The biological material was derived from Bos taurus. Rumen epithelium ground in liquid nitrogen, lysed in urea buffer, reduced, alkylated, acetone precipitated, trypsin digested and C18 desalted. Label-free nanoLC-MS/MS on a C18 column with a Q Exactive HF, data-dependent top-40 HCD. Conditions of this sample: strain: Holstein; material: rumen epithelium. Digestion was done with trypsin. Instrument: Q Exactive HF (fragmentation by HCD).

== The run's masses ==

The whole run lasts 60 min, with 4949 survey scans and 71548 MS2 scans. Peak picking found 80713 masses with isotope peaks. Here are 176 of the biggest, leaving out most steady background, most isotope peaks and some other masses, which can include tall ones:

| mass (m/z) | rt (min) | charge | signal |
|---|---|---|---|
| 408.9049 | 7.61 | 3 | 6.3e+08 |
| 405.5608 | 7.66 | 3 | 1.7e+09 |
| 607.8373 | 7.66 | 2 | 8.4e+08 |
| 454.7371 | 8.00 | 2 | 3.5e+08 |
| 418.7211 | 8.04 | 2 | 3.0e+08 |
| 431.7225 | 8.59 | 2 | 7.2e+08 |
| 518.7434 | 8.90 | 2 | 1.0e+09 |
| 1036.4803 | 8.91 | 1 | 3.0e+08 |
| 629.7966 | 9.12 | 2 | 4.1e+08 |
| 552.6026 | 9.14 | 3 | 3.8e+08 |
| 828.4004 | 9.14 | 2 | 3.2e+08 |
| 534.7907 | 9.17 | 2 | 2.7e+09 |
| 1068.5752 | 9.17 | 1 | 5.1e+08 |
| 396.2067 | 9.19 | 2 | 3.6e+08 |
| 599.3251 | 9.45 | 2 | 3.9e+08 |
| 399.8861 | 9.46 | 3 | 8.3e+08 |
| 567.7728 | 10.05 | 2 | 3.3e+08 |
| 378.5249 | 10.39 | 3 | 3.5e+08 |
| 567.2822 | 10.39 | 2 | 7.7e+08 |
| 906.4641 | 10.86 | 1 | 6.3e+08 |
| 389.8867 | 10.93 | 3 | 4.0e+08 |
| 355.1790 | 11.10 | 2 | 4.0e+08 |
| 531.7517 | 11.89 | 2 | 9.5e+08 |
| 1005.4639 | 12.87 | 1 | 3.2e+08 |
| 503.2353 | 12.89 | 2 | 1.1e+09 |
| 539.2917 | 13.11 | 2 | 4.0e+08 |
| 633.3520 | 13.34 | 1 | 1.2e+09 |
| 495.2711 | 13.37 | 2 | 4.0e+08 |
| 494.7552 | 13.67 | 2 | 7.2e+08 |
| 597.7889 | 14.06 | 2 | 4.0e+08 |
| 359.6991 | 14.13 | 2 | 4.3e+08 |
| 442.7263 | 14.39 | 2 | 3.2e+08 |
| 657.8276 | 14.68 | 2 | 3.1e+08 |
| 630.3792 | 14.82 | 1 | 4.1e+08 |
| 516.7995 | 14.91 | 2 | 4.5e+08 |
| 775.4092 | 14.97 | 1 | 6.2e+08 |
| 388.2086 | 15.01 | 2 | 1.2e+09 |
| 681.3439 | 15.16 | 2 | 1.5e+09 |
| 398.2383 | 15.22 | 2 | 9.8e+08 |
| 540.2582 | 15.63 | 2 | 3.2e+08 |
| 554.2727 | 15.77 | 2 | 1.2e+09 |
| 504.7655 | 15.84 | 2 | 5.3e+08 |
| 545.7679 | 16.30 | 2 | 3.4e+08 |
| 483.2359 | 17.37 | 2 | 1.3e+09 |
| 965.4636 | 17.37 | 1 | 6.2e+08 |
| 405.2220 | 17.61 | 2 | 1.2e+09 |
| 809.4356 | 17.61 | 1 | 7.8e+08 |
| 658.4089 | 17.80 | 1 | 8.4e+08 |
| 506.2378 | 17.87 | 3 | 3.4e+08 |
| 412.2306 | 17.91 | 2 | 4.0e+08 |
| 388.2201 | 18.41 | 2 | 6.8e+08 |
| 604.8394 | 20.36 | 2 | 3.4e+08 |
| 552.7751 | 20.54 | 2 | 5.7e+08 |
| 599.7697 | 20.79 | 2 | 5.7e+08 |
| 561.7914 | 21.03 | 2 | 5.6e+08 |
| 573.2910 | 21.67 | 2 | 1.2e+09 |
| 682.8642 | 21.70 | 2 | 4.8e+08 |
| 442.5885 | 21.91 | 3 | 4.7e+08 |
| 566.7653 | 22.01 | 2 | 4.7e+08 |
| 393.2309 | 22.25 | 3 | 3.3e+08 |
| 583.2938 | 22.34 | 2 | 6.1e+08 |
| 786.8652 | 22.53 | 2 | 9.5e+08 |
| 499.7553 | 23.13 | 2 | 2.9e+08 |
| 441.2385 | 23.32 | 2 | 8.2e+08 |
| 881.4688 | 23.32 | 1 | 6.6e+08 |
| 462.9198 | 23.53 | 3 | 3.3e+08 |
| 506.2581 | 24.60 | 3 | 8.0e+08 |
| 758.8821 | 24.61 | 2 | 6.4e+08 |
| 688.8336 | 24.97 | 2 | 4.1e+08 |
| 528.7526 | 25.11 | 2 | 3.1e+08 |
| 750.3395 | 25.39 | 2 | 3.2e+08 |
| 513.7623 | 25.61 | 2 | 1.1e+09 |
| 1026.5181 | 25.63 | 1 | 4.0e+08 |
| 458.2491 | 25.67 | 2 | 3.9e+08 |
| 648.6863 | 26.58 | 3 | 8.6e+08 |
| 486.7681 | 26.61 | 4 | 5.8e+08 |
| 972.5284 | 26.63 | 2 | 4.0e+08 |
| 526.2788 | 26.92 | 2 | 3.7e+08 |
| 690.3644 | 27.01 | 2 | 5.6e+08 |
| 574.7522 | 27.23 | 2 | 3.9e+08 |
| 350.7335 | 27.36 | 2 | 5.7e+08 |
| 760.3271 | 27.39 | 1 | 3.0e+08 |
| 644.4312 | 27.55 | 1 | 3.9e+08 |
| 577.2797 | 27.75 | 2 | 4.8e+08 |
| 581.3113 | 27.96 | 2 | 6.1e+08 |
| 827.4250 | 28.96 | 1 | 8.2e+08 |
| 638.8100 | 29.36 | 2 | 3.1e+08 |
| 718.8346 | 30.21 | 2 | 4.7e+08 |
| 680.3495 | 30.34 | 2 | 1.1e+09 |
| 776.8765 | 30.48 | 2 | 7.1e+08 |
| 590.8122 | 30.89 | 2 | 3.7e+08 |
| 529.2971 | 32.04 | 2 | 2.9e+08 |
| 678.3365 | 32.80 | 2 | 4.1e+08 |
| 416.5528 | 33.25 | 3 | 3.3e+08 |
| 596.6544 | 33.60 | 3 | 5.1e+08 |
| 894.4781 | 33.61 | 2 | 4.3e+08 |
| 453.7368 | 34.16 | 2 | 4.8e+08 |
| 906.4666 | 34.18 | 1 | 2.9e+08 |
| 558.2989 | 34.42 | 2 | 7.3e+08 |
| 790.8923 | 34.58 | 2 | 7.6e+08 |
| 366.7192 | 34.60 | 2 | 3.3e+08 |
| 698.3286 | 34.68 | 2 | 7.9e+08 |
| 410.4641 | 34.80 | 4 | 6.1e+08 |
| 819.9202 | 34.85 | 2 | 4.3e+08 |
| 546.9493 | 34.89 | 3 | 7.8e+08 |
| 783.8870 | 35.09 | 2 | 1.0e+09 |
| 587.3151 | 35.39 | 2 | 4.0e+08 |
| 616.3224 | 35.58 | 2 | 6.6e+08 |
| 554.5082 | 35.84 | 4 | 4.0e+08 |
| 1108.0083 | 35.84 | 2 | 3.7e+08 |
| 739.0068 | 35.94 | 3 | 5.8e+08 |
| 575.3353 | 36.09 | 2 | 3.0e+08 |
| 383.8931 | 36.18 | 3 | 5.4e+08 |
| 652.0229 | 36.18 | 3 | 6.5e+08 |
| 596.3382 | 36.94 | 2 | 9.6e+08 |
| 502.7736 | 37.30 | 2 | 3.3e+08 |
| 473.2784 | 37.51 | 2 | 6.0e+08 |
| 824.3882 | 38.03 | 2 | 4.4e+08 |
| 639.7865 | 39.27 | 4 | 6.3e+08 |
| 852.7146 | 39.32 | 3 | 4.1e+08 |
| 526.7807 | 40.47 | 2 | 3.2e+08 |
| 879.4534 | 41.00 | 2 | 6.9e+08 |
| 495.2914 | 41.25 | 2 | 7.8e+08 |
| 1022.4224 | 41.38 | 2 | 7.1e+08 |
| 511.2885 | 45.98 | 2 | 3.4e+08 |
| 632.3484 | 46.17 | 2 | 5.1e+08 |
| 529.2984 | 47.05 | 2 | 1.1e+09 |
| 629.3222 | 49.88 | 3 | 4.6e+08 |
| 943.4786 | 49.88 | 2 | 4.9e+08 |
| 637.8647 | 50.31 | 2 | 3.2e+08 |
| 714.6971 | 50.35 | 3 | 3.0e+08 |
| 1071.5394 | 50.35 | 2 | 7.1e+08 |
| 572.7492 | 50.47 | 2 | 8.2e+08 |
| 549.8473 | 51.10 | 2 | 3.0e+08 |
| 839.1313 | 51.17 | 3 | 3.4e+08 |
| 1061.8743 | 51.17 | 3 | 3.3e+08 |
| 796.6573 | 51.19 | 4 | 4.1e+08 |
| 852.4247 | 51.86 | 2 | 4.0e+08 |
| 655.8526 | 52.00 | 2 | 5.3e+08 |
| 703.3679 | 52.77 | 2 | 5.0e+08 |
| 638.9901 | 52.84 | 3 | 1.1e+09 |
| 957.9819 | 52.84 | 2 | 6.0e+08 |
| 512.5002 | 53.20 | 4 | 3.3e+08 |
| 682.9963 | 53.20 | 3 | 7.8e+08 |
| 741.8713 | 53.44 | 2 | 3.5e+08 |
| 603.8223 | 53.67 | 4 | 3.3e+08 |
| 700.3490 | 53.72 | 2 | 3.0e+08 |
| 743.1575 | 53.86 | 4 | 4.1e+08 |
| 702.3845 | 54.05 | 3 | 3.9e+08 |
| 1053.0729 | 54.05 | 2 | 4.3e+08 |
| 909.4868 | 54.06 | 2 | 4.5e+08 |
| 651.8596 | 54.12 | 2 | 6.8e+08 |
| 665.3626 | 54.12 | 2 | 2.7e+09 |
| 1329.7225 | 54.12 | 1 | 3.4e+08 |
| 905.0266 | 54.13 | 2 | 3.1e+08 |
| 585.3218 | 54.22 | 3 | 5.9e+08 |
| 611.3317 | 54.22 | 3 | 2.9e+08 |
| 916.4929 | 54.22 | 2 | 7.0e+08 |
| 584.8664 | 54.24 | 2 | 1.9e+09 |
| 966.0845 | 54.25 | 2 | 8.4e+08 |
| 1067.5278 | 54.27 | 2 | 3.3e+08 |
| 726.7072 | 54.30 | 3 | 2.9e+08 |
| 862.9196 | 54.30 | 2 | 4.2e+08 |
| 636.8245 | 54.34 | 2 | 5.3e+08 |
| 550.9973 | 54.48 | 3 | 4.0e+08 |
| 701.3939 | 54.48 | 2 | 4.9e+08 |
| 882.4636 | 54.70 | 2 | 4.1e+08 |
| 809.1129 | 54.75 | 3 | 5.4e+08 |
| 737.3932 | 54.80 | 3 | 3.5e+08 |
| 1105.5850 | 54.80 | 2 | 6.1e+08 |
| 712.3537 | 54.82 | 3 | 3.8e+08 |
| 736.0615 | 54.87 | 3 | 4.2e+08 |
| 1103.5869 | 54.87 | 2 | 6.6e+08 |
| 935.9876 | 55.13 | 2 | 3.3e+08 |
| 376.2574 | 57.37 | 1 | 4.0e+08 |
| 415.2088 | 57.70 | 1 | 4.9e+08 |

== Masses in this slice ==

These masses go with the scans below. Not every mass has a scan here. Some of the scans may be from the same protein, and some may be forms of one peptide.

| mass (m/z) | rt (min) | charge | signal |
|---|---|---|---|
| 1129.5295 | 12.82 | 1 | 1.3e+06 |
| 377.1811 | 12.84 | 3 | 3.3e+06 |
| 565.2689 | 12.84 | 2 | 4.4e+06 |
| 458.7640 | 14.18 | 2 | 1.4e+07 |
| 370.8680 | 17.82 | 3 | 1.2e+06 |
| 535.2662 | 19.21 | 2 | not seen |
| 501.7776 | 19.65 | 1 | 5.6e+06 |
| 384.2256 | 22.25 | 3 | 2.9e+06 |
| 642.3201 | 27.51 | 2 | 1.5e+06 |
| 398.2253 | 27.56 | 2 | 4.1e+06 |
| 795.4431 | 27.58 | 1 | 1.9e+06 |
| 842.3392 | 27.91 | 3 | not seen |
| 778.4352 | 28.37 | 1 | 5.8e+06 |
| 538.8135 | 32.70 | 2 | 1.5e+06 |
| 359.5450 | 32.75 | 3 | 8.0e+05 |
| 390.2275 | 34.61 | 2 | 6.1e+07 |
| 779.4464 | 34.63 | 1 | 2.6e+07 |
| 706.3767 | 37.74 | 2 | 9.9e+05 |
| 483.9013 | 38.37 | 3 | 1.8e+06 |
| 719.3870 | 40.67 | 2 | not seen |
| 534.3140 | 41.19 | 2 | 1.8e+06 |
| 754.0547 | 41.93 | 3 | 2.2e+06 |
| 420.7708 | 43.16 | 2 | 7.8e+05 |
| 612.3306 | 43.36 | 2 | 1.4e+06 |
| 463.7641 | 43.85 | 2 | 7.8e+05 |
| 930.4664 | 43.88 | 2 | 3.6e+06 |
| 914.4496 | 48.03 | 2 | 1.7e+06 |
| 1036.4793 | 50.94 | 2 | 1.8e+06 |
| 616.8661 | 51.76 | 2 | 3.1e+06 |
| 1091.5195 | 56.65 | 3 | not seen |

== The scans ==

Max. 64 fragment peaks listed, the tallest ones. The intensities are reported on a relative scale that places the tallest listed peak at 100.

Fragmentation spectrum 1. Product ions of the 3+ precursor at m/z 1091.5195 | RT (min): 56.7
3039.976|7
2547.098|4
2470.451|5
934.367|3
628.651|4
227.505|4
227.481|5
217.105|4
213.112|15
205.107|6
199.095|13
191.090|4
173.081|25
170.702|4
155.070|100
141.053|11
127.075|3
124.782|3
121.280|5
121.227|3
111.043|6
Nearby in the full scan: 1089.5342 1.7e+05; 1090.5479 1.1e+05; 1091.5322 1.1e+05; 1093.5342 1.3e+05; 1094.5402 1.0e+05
Assigned peaks: -
Sequence: none found

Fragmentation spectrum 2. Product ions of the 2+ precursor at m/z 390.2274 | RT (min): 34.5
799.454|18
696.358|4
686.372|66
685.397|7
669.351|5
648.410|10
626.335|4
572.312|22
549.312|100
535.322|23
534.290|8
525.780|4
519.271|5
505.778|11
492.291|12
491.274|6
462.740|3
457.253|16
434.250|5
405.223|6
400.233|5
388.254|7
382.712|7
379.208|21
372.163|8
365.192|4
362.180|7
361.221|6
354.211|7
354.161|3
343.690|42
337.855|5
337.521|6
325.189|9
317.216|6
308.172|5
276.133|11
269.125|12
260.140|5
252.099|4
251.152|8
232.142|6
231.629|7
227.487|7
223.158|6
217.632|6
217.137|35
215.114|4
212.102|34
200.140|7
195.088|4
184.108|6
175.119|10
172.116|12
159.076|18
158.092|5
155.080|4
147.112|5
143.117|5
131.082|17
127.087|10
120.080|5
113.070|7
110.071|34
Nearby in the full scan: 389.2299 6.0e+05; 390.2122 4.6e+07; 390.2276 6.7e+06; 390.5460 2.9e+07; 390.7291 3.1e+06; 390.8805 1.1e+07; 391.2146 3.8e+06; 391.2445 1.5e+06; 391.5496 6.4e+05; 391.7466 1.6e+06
Assigned peaks: 147.112 is y1 +K, 317.216 is y3 +GI, 388.254 is y4 +A, 535.322 is y5 +F, 648.410 is y6 +I, 217.137 is a2, 120.080 is Imm-F
Sequence: MIFAGIK
Estimated confidence: good, 90%
Also possible: none close
Source protein: Cytochrome c (CYCS, P62894) (or a close relative)

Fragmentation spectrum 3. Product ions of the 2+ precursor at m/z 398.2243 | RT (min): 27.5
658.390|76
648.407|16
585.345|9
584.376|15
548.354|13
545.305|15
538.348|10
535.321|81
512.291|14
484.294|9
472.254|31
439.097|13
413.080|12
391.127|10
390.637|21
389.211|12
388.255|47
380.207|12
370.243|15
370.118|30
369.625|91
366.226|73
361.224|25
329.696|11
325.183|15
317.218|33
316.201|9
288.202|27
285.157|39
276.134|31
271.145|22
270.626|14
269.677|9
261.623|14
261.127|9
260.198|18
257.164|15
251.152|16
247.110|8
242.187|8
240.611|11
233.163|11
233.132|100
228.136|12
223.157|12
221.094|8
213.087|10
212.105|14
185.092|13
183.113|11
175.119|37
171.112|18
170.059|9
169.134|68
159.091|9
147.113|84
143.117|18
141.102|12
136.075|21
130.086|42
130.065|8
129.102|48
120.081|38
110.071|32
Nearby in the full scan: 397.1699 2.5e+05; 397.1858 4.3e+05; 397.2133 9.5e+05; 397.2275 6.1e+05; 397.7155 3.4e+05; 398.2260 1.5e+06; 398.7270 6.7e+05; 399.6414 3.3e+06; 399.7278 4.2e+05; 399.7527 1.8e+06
Compared with scan 2, the neutral mass is about 15.99 Da heavier. The peaks in common include that scan's y1, y3, y4, y5 and y6.
Assigned peaks: 147.113 is y1 +K, 260.198 is y2 +I, 317.218 is y3 +G, 388.255 is y4 +A, 535.321 is y5 +F, 648.407 is y6 +I, 261.127 is b2 +M[+15.9949]I, 129.102 is y1-H2O, 130.086 is y1-NH3, 242.187 is y2-H2O, 370.243 is y4-H2O, 472.254 is b5-CH4SO, 233.132 is a2, 366.226 is precursor-CH4SO 2+, 276.134 is int(FAG), 120.081 is Imm-F
Sequence: M[+15.9949]IFAGIK
Estimated confidence: firm, 98%
Also possible: none close
Source protein: Cytochrome c (CYCS, P62894) (or a close relative)

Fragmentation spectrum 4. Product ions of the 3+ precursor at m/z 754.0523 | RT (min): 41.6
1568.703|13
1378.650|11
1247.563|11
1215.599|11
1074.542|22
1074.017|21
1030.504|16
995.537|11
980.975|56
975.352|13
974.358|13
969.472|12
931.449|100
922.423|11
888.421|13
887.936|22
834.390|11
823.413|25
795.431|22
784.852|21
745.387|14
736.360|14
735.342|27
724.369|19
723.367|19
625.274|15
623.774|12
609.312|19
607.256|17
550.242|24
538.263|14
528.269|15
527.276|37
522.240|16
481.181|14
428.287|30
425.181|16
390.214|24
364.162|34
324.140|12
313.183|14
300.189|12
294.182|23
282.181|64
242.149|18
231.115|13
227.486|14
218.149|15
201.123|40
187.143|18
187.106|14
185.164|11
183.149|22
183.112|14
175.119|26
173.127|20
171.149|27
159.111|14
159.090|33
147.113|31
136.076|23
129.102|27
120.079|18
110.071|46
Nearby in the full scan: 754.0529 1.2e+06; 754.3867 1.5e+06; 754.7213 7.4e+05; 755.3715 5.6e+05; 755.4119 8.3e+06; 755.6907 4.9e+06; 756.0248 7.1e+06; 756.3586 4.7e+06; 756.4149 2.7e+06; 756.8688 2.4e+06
Assigned peaks: 147.113 is y1 +K, 294.182 is y2 +F, 609.312 is y5 +SEV, 823.413 is y14 2+, 887.936 is y15 2+ +E, 931.449 is y16 2+ +S, 980.975 is y17 2+ +V, 1030.504 is y18 2+ +V, 1074.017 is y19 2+ +S, 201.123 is b2 +LS, 300.189 is b3 +V, 888.421 is b9, 129.102 is y1-H2O, 922.423 is y16-H2O 2+, 183.112 is b2-H2O, 282.181 is b3-H2O, 173.127 is a2, 110.071 is Imm-H, 120.079 is Imm-F
Sequence: LSVVSEGESHLLREDSEVFK
Estimated confidence: firm, 99%
Also possible: none close
Source protein: PDZ and LIM domain protein 2 (PDLIM2, Q3T0C8)

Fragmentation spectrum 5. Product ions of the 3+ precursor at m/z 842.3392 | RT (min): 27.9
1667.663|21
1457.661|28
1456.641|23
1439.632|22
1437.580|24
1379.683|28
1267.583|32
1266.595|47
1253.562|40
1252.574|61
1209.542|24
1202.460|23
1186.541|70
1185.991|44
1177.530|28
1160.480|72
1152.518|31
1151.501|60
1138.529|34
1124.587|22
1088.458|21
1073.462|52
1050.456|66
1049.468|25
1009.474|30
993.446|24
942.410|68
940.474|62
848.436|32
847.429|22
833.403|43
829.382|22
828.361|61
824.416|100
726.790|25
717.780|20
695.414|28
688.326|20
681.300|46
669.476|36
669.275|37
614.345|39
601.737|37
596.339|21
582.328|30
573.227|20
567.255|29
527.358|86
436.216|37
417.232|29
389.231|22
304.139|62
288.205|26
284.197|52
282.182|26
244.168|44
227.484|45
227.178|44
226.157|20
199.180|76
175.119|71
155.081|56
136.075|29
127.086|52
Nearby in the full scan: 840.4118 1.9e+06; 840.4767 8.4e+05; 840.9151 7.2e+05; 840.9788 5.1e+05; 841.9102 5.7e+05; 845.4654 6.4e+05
Assigned peaks: 175.119 is y1 +R, 436.216 is y4 +SSS, 567.255 is y5 +M, 681.300 is y6 +N, 828.361 is y7 +F, 942.410 is y8 +N, 1073.462 is y9 +M, 1160.480 is y10 +S, 1437.580 is y13 +GGY, 1667.663 is y15 +DD, 1185.991 is y22 2+, 155.081 is b2 +GP, 573.227 is b12 2+, 1202.460 is b13 +G, 601.737 is b13 2+, 726.790 is b15 2+ +YS, 717.780 is b15-H2O 2+, 127.086 is a2, 136.075 is Imm-Y
Sequence: GPPSHGGHMDDGGYSMNFNMSSSR
Estimated confidence: firm, 99%
Also possible: none close
Source protein: RNA binding motif protein X-linked (RBMX, D3JUI8)

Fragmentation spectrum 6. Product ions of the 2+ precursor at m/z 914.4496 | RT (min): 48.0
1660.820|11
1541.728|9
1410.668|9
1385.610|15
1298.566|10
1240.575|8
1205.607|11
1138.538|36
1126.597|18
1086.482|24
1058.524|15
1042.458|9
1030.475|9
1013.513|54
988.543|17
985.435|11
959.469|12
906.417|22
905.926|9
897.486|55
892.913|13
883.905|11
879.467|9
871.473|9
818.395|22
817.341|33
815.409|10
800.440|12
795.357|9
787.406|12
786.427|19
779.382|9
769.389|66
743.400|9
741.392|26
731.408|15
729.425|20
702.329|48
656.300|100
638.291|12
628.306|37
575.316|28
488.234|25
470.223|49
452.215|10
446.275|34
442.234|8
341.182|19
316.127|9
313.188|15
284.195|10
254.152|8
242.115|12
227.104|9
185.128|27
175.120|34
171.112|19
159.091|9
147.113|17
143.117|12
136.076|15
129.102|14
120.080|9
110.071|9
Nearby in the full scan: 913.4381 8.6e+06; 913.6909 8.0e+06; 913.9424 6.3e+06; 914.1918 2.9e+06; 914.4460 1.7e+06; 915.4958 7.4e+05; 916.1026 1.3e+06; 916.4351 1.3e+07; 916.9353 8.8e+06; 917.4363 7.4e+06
Assigned peaks: 147.113 is y1 +K, 575.316 is y5, 1541.728 is y14, 787.406 is b8, 129.102 is y1-H2O, 120.080 is Imm-F, 136.076 is Imm-Y
Sequence: KTGQAPGFSYTDANKN[+0.9840]K
Estimated confidence: speculative, 30%
Also possible: something else [fair, 70%]
Source protein: Cytochrome c (CYCS, P62894), if the peptide is right

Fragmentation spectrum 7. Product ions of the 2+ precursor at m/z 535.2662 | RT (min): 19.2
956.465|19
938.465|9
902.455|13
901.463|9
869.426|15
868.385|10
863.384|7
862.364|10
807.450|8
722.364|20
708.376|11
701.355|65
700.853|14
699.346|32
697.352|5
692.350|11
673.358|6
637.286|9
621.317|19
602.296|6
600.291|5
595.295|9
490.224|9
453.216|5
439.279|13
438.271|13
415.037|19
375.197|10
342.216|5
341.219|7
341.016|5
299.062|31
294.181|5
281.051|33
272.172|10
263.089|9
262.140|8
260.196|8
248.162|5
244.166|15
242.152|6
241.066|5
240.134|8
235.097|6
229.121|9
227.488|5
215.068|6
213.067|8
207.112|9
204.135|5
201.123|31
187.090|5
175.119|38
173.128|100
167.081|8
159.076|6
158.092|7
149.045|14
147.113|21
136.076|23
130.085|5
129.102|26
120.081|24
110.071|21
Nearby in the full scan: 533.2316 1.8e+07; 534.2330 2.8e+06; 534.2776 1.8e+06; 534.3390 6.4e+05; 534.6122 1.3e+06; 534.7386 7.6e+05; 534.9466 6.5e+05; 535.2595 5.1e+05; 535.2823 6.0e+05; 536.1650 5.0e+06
Assigned peaks: -
Sequence: unknown

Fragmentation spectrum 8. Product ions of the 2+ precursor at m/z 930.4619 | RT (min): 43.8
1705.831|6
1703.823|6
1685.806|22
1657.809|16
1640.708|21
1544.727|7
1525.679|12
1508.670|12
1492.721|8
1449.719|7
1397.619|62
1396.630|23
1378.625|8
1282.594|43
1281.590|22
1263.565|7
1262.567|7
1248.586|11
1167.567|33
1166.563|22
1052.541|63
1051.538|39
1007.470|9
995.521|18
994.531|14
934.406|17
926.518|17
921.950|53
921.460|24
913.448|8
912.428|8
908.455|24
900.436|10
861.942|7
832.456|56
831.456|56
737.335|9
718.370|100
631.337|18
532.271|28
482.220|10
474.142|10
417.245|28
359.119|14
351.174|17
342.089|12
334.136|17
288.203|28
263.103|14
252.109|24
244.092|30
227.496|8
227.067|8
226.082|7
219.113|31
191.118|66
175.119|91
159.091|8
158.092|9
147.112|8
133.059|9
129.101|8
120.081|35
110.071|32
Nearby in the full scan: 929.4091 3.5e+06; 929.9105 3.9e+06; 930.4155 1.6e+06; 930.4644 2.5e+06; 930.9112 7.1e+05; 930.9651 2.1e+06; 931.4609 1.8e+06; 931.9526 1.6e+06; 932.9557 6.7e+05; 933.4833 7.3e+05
Assigned peaks: 175.119 is y1 +R, 288.203 is y2 +L, 926.518 is y8, 861.942 is y15 2+, 252.109 is b2 +HN, 351.174 is b3 +V, 482.220 is b4 +M, 934.406 is b8, 1262.567 is b11 +WAA, 737.335 is b13 2+ +PN, 1685.806 is b15 +VL, 158.092 is y1-NH3, 1248.586 is y11-NH3, 1492.721 is y13-NH3, 1705.831 is y15-NH3, 1657.809 is a15, 921.460 is precursor-H2O 2+, 921.950 is precursor-NH3 2+, 110.071 is Imm-H, 159.091 is Imm-W, 1263.565 is b11 13C
Sequence: HNVMISTEWAAPNVLR with a sodium ion in place of a proton (+21.982 Da) (unlocalised)
Estimated confidence: good, 90%
Also possible: none close
Source protein: Methanethiol oxidase (SELENBP1, Q2KJ32)

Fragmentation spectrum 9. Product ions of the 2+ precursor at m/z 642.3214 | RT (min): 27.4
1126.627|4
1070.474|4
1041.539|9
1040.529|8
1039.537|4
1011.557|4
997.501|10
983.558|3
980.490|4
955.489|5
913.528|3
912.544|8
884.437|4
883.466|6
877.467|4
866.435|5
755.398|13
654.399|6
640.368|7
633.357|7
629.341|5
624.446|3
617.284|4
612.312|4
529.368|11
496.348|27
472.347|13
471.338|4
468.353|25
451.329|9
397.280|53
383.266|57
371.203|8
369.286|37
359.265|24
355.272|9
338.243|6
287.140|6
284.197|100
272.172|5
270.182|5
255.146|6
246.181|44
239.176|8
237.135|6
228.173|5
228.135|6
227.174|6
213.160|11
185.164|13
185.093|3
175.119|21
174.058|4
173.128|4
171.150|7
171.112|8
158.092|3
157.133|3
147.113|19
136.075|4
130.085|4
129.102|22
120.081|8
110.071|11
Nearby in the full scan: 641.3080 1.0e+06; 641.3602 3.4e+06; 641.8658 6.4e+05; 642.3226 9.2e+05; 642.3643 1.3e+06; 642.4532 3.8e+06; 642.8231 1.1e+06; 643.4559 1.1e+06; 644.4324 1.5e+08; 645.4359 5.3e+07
Assigned peaks: 147.113 is y1 +K, 246.181 is y2 +V, 640.368 is y6, 755.398 is y7 +D, 883.466 is y8 +Q, 997.501 is y9 +N, 174.058 is b1 +[+42.0106]-M, 287.140 is b2 +L, 129.102 is y1-H2O, 130.085 is y1-NH3, 866.435 is y8-NH3, 980.490 is y9-NH3, 110.071 is Imm-H
Sequence: [+42.0106]-MLNQDSAVHVK
Estimated confidence: firm, 99%
Also possible: none close
Source protein: 5'-nucleotidase (NT5C3A, A0AAA9T1X7)

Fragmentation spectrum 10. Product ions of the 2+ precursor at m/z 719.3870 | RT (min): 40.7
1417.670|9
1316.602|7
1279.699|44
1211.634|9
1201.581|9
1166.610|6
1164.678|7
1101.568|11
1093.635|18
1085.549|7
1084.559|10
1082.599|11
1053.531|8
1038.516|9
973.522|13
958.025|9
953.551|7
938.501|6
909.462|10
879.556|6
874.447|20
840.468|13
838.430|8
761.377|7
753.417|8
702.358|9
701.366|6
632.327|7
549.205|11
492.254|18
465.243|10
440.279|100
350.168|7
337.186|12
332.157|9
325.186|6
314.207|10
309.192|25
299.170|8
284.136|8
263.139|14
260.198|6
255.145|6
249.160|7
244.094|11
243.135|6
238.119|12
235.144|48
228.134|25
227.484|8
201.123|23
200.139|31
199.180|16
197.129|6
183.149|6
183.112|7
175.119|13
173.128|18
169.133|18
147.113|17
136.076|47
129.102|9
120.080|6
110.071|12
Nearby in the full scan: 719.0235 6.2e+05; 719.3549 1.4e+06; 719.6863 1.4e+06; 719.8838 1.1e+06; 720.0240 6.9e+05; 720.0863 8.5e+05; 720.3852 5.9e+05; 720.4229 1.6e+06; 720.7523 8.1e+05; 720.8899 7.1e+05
Assigned peaks: 147.113 is y1 +K, 260.198 is y2 +L, 632.327 is y5 +DQE, 761.377 is y6 +E, 874.447 is y7 +L, 973.522 is y8 +V, 1101.568 is y9 +Q, 238.119 is b3 +[+26.0157]-GGP, 337.186 is b4 +V, 465.243 is b5 +Q, 129.102 is y1-H2O, 1084.559 is y9-NH3, 1279.699 is y11-H2O, 309.192 is a4
Sequence: [+26.0157]-GGPVQVLEDQELK
Estimated confidence: good, 85%
Also possible: something else [speculative, 15%]
Source protein: Methanethiol oxidase (SELENBP1, Q2KJ32)

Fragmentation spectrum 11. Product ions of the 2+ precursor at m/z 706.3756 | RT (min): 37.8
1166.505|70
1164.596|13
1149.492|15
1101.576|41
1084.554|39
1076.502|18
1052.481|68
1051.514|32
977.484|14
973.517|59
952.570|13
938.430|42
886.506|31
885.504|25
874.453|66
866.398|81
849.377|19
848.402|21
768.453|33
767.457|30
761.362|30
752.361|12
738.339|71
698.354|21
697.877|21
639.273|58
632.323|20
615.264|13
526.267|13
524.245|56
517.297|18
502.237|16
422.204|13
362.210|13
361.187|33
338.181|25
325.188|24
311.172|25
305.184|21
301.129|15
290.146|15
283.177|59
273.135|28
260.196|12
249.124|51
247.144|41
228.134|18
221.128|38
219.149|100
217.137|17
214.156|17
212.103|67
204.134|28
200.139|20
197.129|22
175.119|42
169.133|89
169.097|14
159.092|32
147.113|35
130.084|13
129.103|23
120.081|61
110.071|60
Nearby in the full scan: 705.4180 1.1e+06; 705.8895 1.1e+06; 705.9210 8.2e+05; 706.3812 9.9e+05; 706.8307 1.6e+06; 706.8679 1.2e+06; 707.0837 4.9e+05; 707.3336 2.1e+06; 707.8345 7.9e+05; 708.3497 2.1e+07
Against scan 10, the neutral mass is about 26.02 Da lighter. Recurring here: that scan's y1, y2, y5, y6, y7, y8 and y9. Shifted by that mass: that scan's b3 to 212.103.
Assigned peaks: 147.113 is y1 +K, 260.196 is y2 +L, 517.297 is y4 +QE, 632.323 is y5 +D, 761.362 is y6 +E, 874.453 is y7 +L, 973.517 is y8 +V, 1101.576 is y9 +Q, 212.103 is b3 +GGP, 311.172 is b4 +V, 129.103 is y1-H2O, 130.084 is y1-NH3, 1084.554 is y9-NH3, 422.204 is b5-NH3, 283.177 is a4, 325.188 is int(PVQ)
Sequence: GGPVQVLEDQELK
Estimated confidence: firm, 99%
Also possible: none close
Source protein: Methanethiol oxidase (SELENBP1, Q2KJ32)
Further peaks fit a co-eluting peptide: FVNWQVDGEYR (2+), giving 175.119 is y1, 247.144 is b2, 338.181 is y2, 361.187 is b3, 524.245 is y4, 639.273 is y5, 738.339 is y6, 866.398 is y7, 1052.481 is y8

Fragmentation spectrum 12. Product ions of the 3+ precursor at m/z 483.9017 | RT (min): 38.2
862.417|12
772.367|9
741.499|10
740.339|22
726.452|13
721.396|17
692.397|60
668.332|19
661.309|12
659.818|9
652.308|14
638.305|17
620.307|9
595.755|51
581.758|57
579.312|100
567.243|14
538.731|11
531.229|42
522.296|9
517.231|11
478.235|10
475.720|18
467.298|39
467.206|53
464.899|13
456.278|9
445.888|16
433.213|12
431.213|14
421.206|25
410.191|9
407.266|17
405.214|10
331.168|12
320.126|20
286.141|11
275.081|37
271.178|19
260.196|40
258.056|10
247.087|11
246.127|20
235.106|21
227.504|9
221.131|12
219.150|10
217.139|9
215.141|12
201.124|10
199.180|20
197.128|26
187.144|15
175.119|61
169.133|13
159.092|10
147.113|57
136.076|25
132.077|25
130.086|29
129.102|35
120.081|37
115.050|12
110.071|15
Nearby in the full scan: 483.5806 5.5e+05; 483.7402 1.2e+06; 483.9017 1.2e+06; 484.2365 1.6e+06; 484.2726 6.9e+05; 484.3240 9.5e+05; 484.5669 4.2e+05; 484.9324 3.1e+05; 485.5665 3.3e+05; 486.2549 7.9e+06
Assigned peaks: -
Sequence: unassigned

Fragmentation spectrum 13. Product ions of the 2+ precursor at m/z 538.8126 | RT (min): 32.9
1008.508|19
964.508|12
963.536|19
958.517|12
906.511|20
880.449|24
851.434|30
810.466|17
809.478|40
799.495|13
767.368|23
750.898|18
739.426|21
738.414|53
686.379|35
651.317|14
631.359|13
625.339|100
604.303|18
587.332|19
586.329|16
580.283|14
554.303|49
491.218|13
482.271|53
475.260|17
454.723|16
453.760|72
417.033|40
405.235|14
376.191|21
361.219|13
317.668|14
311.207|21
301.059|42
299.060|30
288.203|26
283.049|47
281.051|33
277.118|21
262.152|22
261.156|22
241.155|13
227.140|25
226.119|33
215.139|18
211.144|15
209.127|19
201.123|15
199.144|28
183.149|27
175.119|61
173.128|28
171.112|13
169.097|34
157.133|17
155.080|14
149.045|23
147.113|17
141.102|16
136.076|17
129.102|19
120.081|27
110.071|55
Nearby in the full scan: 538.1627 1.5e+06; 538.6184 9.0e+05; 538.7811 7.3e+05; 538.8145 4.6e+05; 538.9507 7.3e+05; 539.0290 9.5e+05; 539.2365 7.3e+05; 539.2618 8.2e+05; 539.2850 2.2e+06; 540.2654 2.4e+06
Assigned peaks: 175.119 is y1 +R, 288.203 is y2 +L, 554.303 is y4 +HE, 625.339 is y5 +A, 405.235 is y7 2+ +AL, 906.511 is y8 +P, 453.760 is y8 2+, 963.536 is y9 +G, 482.271 is y9 2+, 171.112 is b2 +LG, 226.119 is int(GPA), 110.071 is Imm-H
Sequence: LGPALAHELR
Estimated confidence: firm, 99%
Also possible: none close
Source protein: Methanethiol oxidase (SELENBP1, Q2KJ32)

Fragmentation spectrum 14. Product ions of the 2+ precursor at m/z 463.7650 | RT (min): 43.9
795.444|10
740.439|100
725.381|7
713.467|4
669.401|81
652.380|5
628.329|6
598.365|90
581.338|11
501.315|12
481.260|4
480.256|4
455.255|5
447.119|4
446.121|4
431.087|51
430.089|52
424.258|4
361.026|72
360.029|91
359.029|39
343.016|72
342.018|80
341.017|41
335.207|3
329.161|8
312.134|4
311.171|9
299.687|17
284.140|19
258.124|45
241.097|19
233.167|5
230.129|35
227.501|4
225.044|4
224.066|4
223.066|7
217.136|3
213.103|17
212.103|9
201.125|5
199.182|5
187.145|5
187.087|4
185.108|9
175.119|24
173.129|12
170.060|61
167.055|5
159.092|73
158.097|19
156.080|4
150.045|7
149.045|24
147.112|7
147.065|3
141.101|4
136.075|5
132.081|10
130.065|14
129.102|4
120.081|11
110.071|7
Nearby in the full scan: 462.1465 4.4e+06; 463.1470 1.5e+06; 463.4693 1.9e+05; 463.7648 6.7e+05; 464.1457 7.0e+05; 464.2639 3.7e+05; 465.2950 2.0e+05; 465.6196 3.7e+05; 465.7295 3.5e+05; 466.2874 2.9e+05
Assigned peaks: 175.119 is y1 +R, 501.315 is y4 +NVL, 598.365 is y5 +P, 299.687 is y5 2+, 669.401 is y6 +A, 335.207 is y6 2+, 740.439 is y7 +A, 258.124 is b2 +WA, 329.161 is b3 +A, 581.338 is y5-NH3, 652.380 is y6-NH3, 230.129 is a2, 455.255 is precursor-NH3 2+, 311.171 is int(PNV), 424.258 is int(PNVL), 159.092 is Imm-W
Sequence: WAAPNVLR
Estimated confidence: firm, 99%
Also possible: none close
Source protein: Methanethiol oxidase (SELENBP1, Q2KJ32)

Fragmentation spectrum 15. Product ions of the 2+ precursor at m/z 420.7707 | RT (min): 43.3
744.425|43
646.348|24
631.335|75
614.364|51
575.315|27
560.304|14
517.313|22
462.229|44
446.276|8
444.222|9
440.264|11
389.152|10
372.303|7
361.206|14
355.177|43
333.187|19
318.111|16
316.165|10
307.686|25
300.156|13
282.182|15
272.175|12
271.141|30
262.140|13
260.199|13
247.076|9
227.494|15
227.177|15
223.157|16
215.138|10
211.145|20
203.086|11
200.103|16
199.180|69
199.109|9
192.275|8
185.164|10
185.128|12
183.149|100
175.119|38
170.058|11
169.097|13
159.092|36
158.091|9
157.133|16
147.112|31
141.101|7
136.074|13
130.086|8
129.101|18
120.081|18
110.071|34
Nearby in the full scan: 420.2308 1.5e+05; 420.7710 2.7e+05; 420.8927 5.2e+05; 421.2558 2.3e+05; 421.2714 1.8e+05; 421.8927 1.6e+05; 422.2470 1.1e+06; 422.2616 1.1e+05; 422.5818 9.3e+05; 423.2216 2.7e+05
Assigned peaks: 147.112 is y1 +K, 260.199 is y2 +I, 446.276 is y3 +W, 517.313 is y4 +A, 614.364 is y5 +P, 307.686 is y5 2+, 227.177 is b2 +LL, 129.101 is y1-H2O, 130.086 is y1-NH3, 199.180 is a2, 282.182 is int(LPA), 355.177 is int(PAW), 159.092 is Imm-W
Sequence: LLPAWIK
Estimated confidence: firm, 98%
Also possible: none close
Source protein: Focadhesin (FOCAD, A0A3Q1MN26)

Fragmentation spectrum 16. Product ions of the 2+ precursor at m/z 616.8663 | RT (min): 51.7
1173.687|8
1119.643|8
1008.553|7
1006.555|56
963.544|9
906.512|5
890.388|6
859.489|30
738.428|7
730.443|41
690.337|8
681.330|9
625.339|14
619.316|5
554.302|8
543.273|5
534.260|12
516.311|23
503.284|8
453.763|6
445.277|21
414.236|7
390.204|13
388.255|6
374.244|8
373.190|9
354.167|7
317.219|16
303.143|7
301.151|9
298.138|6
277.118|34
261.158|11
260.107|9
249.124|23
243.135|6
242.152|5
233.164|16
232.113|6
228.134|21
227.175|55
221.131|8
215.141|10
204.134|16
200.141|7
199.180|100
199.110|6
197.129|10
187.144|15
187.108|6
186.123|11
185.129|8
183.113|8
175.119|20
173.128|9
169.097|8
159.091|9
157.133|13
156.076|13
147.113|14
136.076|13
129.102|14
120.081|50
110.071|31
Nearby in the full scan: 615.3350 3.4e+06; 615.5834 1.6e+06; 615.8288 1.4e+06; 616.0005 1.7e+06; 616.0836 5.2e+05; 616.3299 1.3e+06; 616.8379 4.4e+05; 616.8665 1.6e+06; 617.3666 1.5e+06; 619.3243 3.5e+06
Assigned peaks: 147.113 is y1 +K, 204.134 is y2 +G, 317.219 is y3 +L, 388.255 is y4 +A, 445.277 is y5 +G, 516.311 is y6 +A, 730.443 is y8 +IT, 859.489 is y9 +E, 1006.555 is y10 +F, 1119.643 is y11 +L, 227.175 is b2 +IL, 374.244 is b3 +F, 503.284 is b4 +E, 129.102 is y1-H2O, 186.123 is y2-H2O, 187.108 is y2-NH3, 199.180 is a2, 157.133 is int(AL-CO), 185.129 is int(AL), 187.144 is int(IT-CO), 197.129 is int(IT-H2O), 215.141 is int(IT), 233.164 is int(LF-CO), 242.152 is int(GAL), 243.135 is int(EI), 249.124 is int(FE-CO), 261.158 is int(LF), 277.118 is int(FE), 301.151 is int(TAGA), 390.204 is int(LFE), 120.081 is Imm-F
Sequence: ILFEITAGALGK
Estimated confidence: firm, 99%
Also possible: none close
Source protein: Charged multivesicular body protein 3 (CHMP3, Q58CS7)

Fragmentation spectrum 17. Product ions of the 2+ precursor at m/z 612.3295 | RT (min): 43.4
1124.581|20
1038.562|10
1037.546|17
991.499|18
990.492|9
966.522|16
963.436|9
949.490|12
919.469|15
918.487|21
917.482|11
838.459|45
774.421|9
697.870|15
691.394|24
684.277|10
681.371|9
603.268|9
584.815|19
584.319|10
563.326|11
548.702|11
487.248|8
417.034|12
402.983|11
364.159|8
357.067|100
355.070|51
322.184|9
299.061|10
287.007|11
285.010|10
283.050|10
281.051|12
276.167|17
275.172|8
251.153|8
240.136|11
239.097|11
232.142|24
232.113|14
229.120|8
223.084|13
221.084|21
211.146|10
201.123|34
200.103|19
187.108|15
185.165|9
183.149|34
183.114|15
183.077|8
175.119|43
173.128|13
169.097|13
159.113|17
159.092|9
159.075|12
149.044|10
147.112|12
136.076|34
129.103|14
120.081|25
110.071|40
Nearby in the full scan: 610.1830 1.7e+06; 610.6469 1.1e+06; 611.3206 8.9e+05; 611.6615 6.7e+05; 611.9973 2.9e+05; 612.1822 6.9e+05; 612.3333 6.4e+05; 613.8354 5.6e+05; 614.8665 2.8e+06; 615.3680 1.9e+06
Assigned peaks: 175.119 is y1 +R, 322.184 is y2 +F, 563.326 is y4 +QL, 691.394 is y5 +Q, 838.459 is y6 +F, 966.522 is y7 +Q, 1037.546 is y8 +A, 1124.581 is y9 +S, 187.108 is b2 +VS, 949.490 is y7-NH3, 169.097 is b2-H2O, 240.136 is b3-H2O, 159.113 is a2, 120.081 is Imm-F
Sequence: VSAQFQQLFR
Estimated confidence: firm, 99%
Also possible: none close
Source protein: Methionine--tRNA ligase, mitochondrial (MARS2, A6H7E1)

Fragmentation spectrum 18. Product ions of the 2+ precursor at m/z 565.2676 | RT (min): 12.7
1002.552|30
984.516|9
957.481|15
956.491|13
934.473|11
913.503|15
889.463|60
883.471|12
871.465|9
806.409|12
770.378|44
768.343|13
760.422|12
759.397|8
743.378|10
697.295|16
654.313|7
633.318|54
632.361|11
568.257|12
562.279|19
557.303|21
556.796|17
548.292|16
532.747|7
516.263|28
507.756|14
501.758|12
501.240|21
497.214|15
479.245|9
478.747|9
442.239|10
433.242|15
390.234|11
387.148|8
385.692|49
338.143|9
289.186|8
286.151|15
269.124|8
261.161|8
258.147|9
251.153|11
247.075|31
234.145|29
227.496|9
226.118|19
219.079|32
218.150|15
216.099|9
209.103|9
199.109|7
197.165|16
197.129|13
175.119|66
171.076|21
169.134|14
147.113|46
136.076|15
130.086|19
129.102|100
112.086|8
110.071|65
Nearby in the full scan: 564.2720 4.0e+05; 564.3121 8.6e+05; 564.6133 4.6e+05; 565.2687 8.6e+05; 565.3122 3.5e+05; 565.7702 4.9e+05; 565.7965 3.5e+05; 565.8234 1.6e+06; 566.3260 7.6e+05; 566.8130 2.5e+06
Assigned peaks: 147.113 is y1 +K, 234.145 is y2 +S, 433.242 is y4 +AQ, 562.279 is y5 +E, 633.318 is y6 +A, 770.378 is y7 +H, 385.692 is y7 2+, 883.471 is y8 +L, 442.239 is y8 2+, 507.756 is y9 2+ +M, 247.075 is b2 +DM, 497.214 is b4 +LH, 568.257 is b5 +A, 697.295 is b6 +E, 768.343 is b7 +A, 129.102 is y1-H2O, 130.086 is y1-NH3, 219.079 is a2, 110.071 is Imm-H
Sequence: DMLHAEAQSK
Estimated confidence: firm, 99%
Also possible: none close
Source protein: PDZ and LIM domain protein 2 (PDLIM2, Q3T0C8)

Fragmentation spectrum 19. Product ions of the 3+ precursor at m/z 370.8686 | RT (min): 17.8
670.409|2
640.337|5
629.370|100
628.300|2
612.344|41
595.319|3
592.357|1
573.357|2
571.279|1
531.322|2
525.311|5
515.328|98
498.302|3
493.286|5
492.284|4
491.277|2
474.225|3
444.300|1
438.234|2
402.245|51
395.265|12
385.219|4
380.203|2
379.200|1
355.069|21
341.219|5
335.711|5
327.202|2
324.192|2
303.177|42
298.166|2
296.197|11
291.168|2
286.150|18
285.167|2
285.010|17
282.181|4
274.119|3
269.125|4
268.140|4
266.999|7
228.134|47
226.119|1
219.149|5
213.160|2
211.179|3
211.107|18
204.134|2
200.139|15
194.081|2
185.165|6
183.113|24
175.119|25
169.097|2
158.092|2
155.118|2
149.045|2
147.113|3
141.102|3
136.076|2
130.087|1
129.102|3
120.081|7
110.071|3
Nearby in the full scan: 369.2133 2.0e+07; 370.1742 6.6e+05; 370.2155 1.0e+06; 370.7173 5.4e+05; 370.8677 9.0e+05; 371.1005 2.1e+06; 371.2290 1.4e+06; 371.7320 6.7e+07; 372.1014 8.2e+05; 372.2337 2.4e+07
Assigned peaks: 175.119 is y1 +R, 444.300 is y4 +VIG, 531.322 is y5 +S, 213.160 is b2 +VL, 158.092 is y1-NH3, 185.165 is a2, 110.071 is Imm-H
Sequence: VLDDHSVIGR
Estimated confidence: good, 90%
Also possible: none close
Source protein: Selenocysteine-specific elongation factor (EEFSEC, A0AAA9TPD5)

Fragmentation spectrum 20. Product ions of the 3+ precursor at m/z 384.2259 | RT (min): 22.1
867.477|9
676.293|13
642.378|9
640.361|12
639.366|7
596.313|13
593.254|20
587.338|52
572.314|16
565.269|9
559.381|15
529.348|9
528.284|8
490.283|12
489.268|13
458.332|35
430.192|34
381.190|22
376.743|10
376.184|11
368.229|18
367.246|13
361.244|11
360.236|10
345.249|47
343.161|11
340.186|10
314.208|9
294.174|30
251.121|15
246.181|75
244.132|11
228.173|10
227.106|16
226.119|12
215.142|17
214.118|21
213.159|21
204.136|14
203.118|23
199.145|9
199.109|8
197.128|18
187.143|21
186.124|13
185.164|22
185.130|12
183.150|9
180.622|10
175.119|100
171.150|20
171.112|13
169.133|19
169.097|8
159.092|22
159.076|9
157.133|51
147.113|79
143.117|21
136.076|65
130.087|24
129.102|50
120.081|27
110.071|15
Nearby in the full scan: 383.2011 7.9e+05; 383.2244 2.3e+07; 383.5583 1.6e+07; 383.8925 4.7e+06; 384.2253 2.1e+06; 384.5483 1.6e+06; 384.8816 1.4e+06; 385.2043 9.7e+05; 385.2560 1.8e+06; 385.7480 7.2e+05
Assigned peaks: 381.190 is y3 +PHQ, 596.313 is y5 +SK, 867.477 is y8 +SAL, 171.112 is b2 +LG, 642.378 is b7, 376.743 is b8-H2O 2+, 143.117 is a2, 110.071 is Imm-H
Sequence: LGISALSKPHQ
Estimated confidence: fair, 65%
Also possible: something else [speculative, 35%]
Source protein: Transmembrane protein 14C (TMEM14C, Q3ZCI1), if the peptide is right

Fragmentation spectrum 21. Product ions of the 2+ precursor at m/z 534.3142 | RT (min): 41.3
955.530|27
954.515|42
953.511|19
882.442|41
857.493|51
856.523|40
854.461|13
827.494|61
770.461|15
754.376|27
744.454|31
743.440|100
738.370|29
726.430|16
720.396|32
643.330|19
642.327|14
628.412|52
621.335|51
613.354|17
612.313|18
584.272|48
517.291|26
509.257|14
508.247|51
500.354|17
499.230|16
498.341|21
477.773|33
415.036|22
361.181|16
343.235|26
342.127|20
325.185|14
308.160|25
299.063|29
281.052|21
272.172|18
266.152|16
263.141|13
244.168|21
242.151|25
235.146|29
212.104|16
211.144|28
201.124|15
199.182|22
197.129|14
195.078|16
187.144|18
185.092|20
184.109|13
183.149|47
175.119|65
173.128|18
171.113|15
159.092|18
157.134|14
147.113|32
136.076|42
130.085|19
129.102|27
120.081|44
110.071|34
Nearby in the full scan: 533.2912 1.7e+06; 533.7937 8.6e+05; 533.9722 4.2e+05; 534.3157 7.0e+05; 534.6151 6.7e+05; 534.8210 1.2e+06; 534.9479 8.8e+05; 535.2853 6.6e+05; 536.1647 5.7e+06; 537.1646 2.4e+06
Assigned peaks: 175.119 is y1 +R, 500.354 is y4 +VLL, 628.412 is y6 +GA, 743.440 is y7 +D, 856.523 is y8 +L, 212.104 is b2 +NP, 325.185 is b3 +L, 195.078 is b2-NH3, 308.160 is b3-NH3, 184.109 is a2
Sequence: NPLDGAVLLR
Estimated confidence: firm, 99%
Also possible: none close
Source protein: Nectin-4 (NECTIN4, Q5E9Z9)
Further peaks fit a co-eluting peptide: RPSENLGQVLFGER (3+), giving 361.181 is y3, 508.247 is y4, 621.335 is y5, 882.442 is b8

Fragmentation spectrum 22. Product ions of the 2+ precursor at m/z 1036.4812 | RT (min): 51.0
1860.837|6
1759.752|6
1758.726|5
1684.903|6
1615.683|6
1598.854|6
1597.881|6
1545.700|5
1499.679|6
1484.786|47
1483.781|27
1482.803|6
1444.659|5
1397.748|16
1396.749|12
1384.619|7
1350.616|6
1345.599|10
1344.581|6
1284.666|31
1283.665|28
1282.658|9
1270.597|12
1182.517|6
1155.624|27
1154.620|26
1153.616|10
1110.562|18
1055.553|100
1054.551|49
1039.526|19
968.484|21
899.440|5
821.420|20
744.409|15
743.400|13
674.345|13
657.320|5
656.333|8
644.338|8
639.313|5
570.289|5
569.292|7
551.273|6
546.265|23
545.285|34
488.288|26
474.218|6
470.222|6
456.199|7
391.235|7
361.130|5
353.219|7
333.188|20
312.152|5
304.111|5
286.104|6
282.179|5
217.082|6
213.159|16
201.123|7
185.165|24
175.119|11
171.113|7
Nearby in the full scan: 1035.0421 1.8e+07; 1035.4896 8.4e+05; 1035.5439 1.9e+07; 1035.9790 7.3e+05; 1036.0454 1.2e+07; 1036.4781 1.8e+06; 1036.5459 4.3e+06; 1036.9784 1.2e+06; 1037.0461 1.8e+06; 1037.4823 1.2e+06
Assigned peaks: 391.235 is y3 +PFK, 488.288 is y4 +P, 674.345 is y6 +EG, 821.420 is y7 +F, 968.484 is y8 +F, 1039.526 is y9 +A, 1110.562 is y10 +A, 1270.597 is y11 +C[+57.0215], 1384.619 is y12 +N, 1499.679 is y13 +D, 1758.726 is y16 +GSD, 213.159 is b2 +LV, 656.333 is y6-H2O, 657.320 is y6-NH3, 353.219 is b4-H2O, 185.165 is a2
Sequence: LVTGSDDNC[+57.0215]AAFFEGPPFK
Estimated confidence: firm, 99%
Also possible: none close
Source protein: WD repeat-containing protein 1 (WDR1, Q2KJH4)
Further peaks fit a co-eluting peptide: VASESISLEVPVDVVPDSAR (2+), giving 171.113 is b2, 175.119 is y1, 333.188 is y3, 474.218 is b5, 644.338 is y6, 743.400 is y7, 1054.551 is y10, 1153.616 is y11, 1282.658 is y12

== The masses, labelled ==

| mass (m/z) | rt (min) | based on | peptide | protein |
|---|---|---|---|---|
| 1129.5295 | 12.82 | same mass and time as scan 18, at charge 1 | DMLHAEAQSK | PDLIM2 |
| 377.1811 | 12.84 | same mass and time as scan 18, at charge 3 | DMLHAEAQSK | PDLIM2 |
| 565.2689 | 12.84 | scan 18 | DMLHAEAQSK | PDLIM2 |
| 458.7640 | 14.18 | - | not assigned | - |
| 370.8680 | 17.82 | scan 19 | VLDDHSVIGR | EEFSEC |
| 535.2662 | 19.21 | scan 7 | not assigned | - |
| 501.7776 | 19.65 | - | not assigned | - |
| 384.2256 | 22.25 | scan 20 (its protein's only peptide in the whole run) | LGISALSKPHQ (uncertain) | TMEM14C, if the peptide is right (rests on one peptide) |
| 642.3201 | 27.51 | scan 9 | [+42.0106]-MLNQDSAVHVK | NT5C3A |
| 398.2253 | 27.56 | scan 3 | M[+15.9949]IFAGIK | CYCS (or a close relative) |
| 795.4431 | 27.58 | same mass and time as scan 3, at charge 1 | M[+15.9949]IFAGIK | CYCS (or a close relative) |
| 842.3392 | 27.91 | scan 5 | GPPSHGGHMDDGGYSMNFNMSSSR | RBMX |
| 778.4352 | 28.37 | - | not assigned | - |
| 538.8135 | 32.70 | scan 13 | LGPALAHELR | SELENBP1 |
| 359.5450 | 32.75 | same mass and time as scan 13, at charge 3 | LGPALAHELR | SELENBP1 |
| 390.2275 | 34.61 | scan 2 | MIFAGIK | CYCS (or a close relative) |
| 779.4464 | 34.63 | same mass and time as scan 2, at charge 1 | MIFAGIK | CYCS (or a close relative) |
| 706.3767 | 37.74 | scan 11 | GGPVQVLEDQELK | SELENBP1 |
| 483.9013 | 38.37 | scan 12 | not assigned | - |
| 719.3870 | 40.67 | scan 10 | [+26.0157]-GGPVQVLEDQELK | SELENBP1 |
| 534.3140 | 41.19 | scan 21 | NPLDGAVLLR | NECTIN4 |
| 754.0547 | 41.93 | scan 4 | LSVVSEGESHLLREDSEVFK | PDLIM2 |
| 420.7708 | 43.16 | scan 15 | LLPAWIK | FOCAD |
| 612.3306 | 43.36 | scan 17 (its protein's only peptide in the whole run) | VSAQFQQLFR | MARS2 (rests on one peptide) |
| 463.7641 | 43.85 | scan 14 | WAAPNVLR | SELENBP1 |
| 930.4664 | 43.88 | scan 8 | HNVMISTEWAAPNVLR, carrying a sodium ion in place of a proton (+21.982 Da) at an undetermined site | SELENBP1 |
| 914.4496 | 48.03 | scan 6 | KTGQAPGFSYTDANKN[+0.9840]K (only a guess) | CYCS, if the peptide is right |
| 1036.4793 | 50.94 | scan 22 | LVTGSDDNC[+57.0215]AAFFEGPPFK | WDR1 |
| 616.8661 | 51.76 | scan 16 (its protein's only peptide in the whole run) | ILFEITAGALGK | CHMP3 (rests on one peptide) |
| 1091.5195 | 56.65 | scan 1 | not assigned | - |

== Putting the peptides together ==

- Scans 4 and 18: 2 peptides of PDZ and LIM domain protein 2 (PDLIM2, Q3T0C8). These scans cover residues 59-68 and 201-220 of its 348 residues.
- Scans 8, 10, 11, 13 and 14: 4 peptides of Methanethiol oxidase (SELENBP1, Q2KJ32). These scans cover residues 196-211, 358-370 and 451-460 of its 472 residues.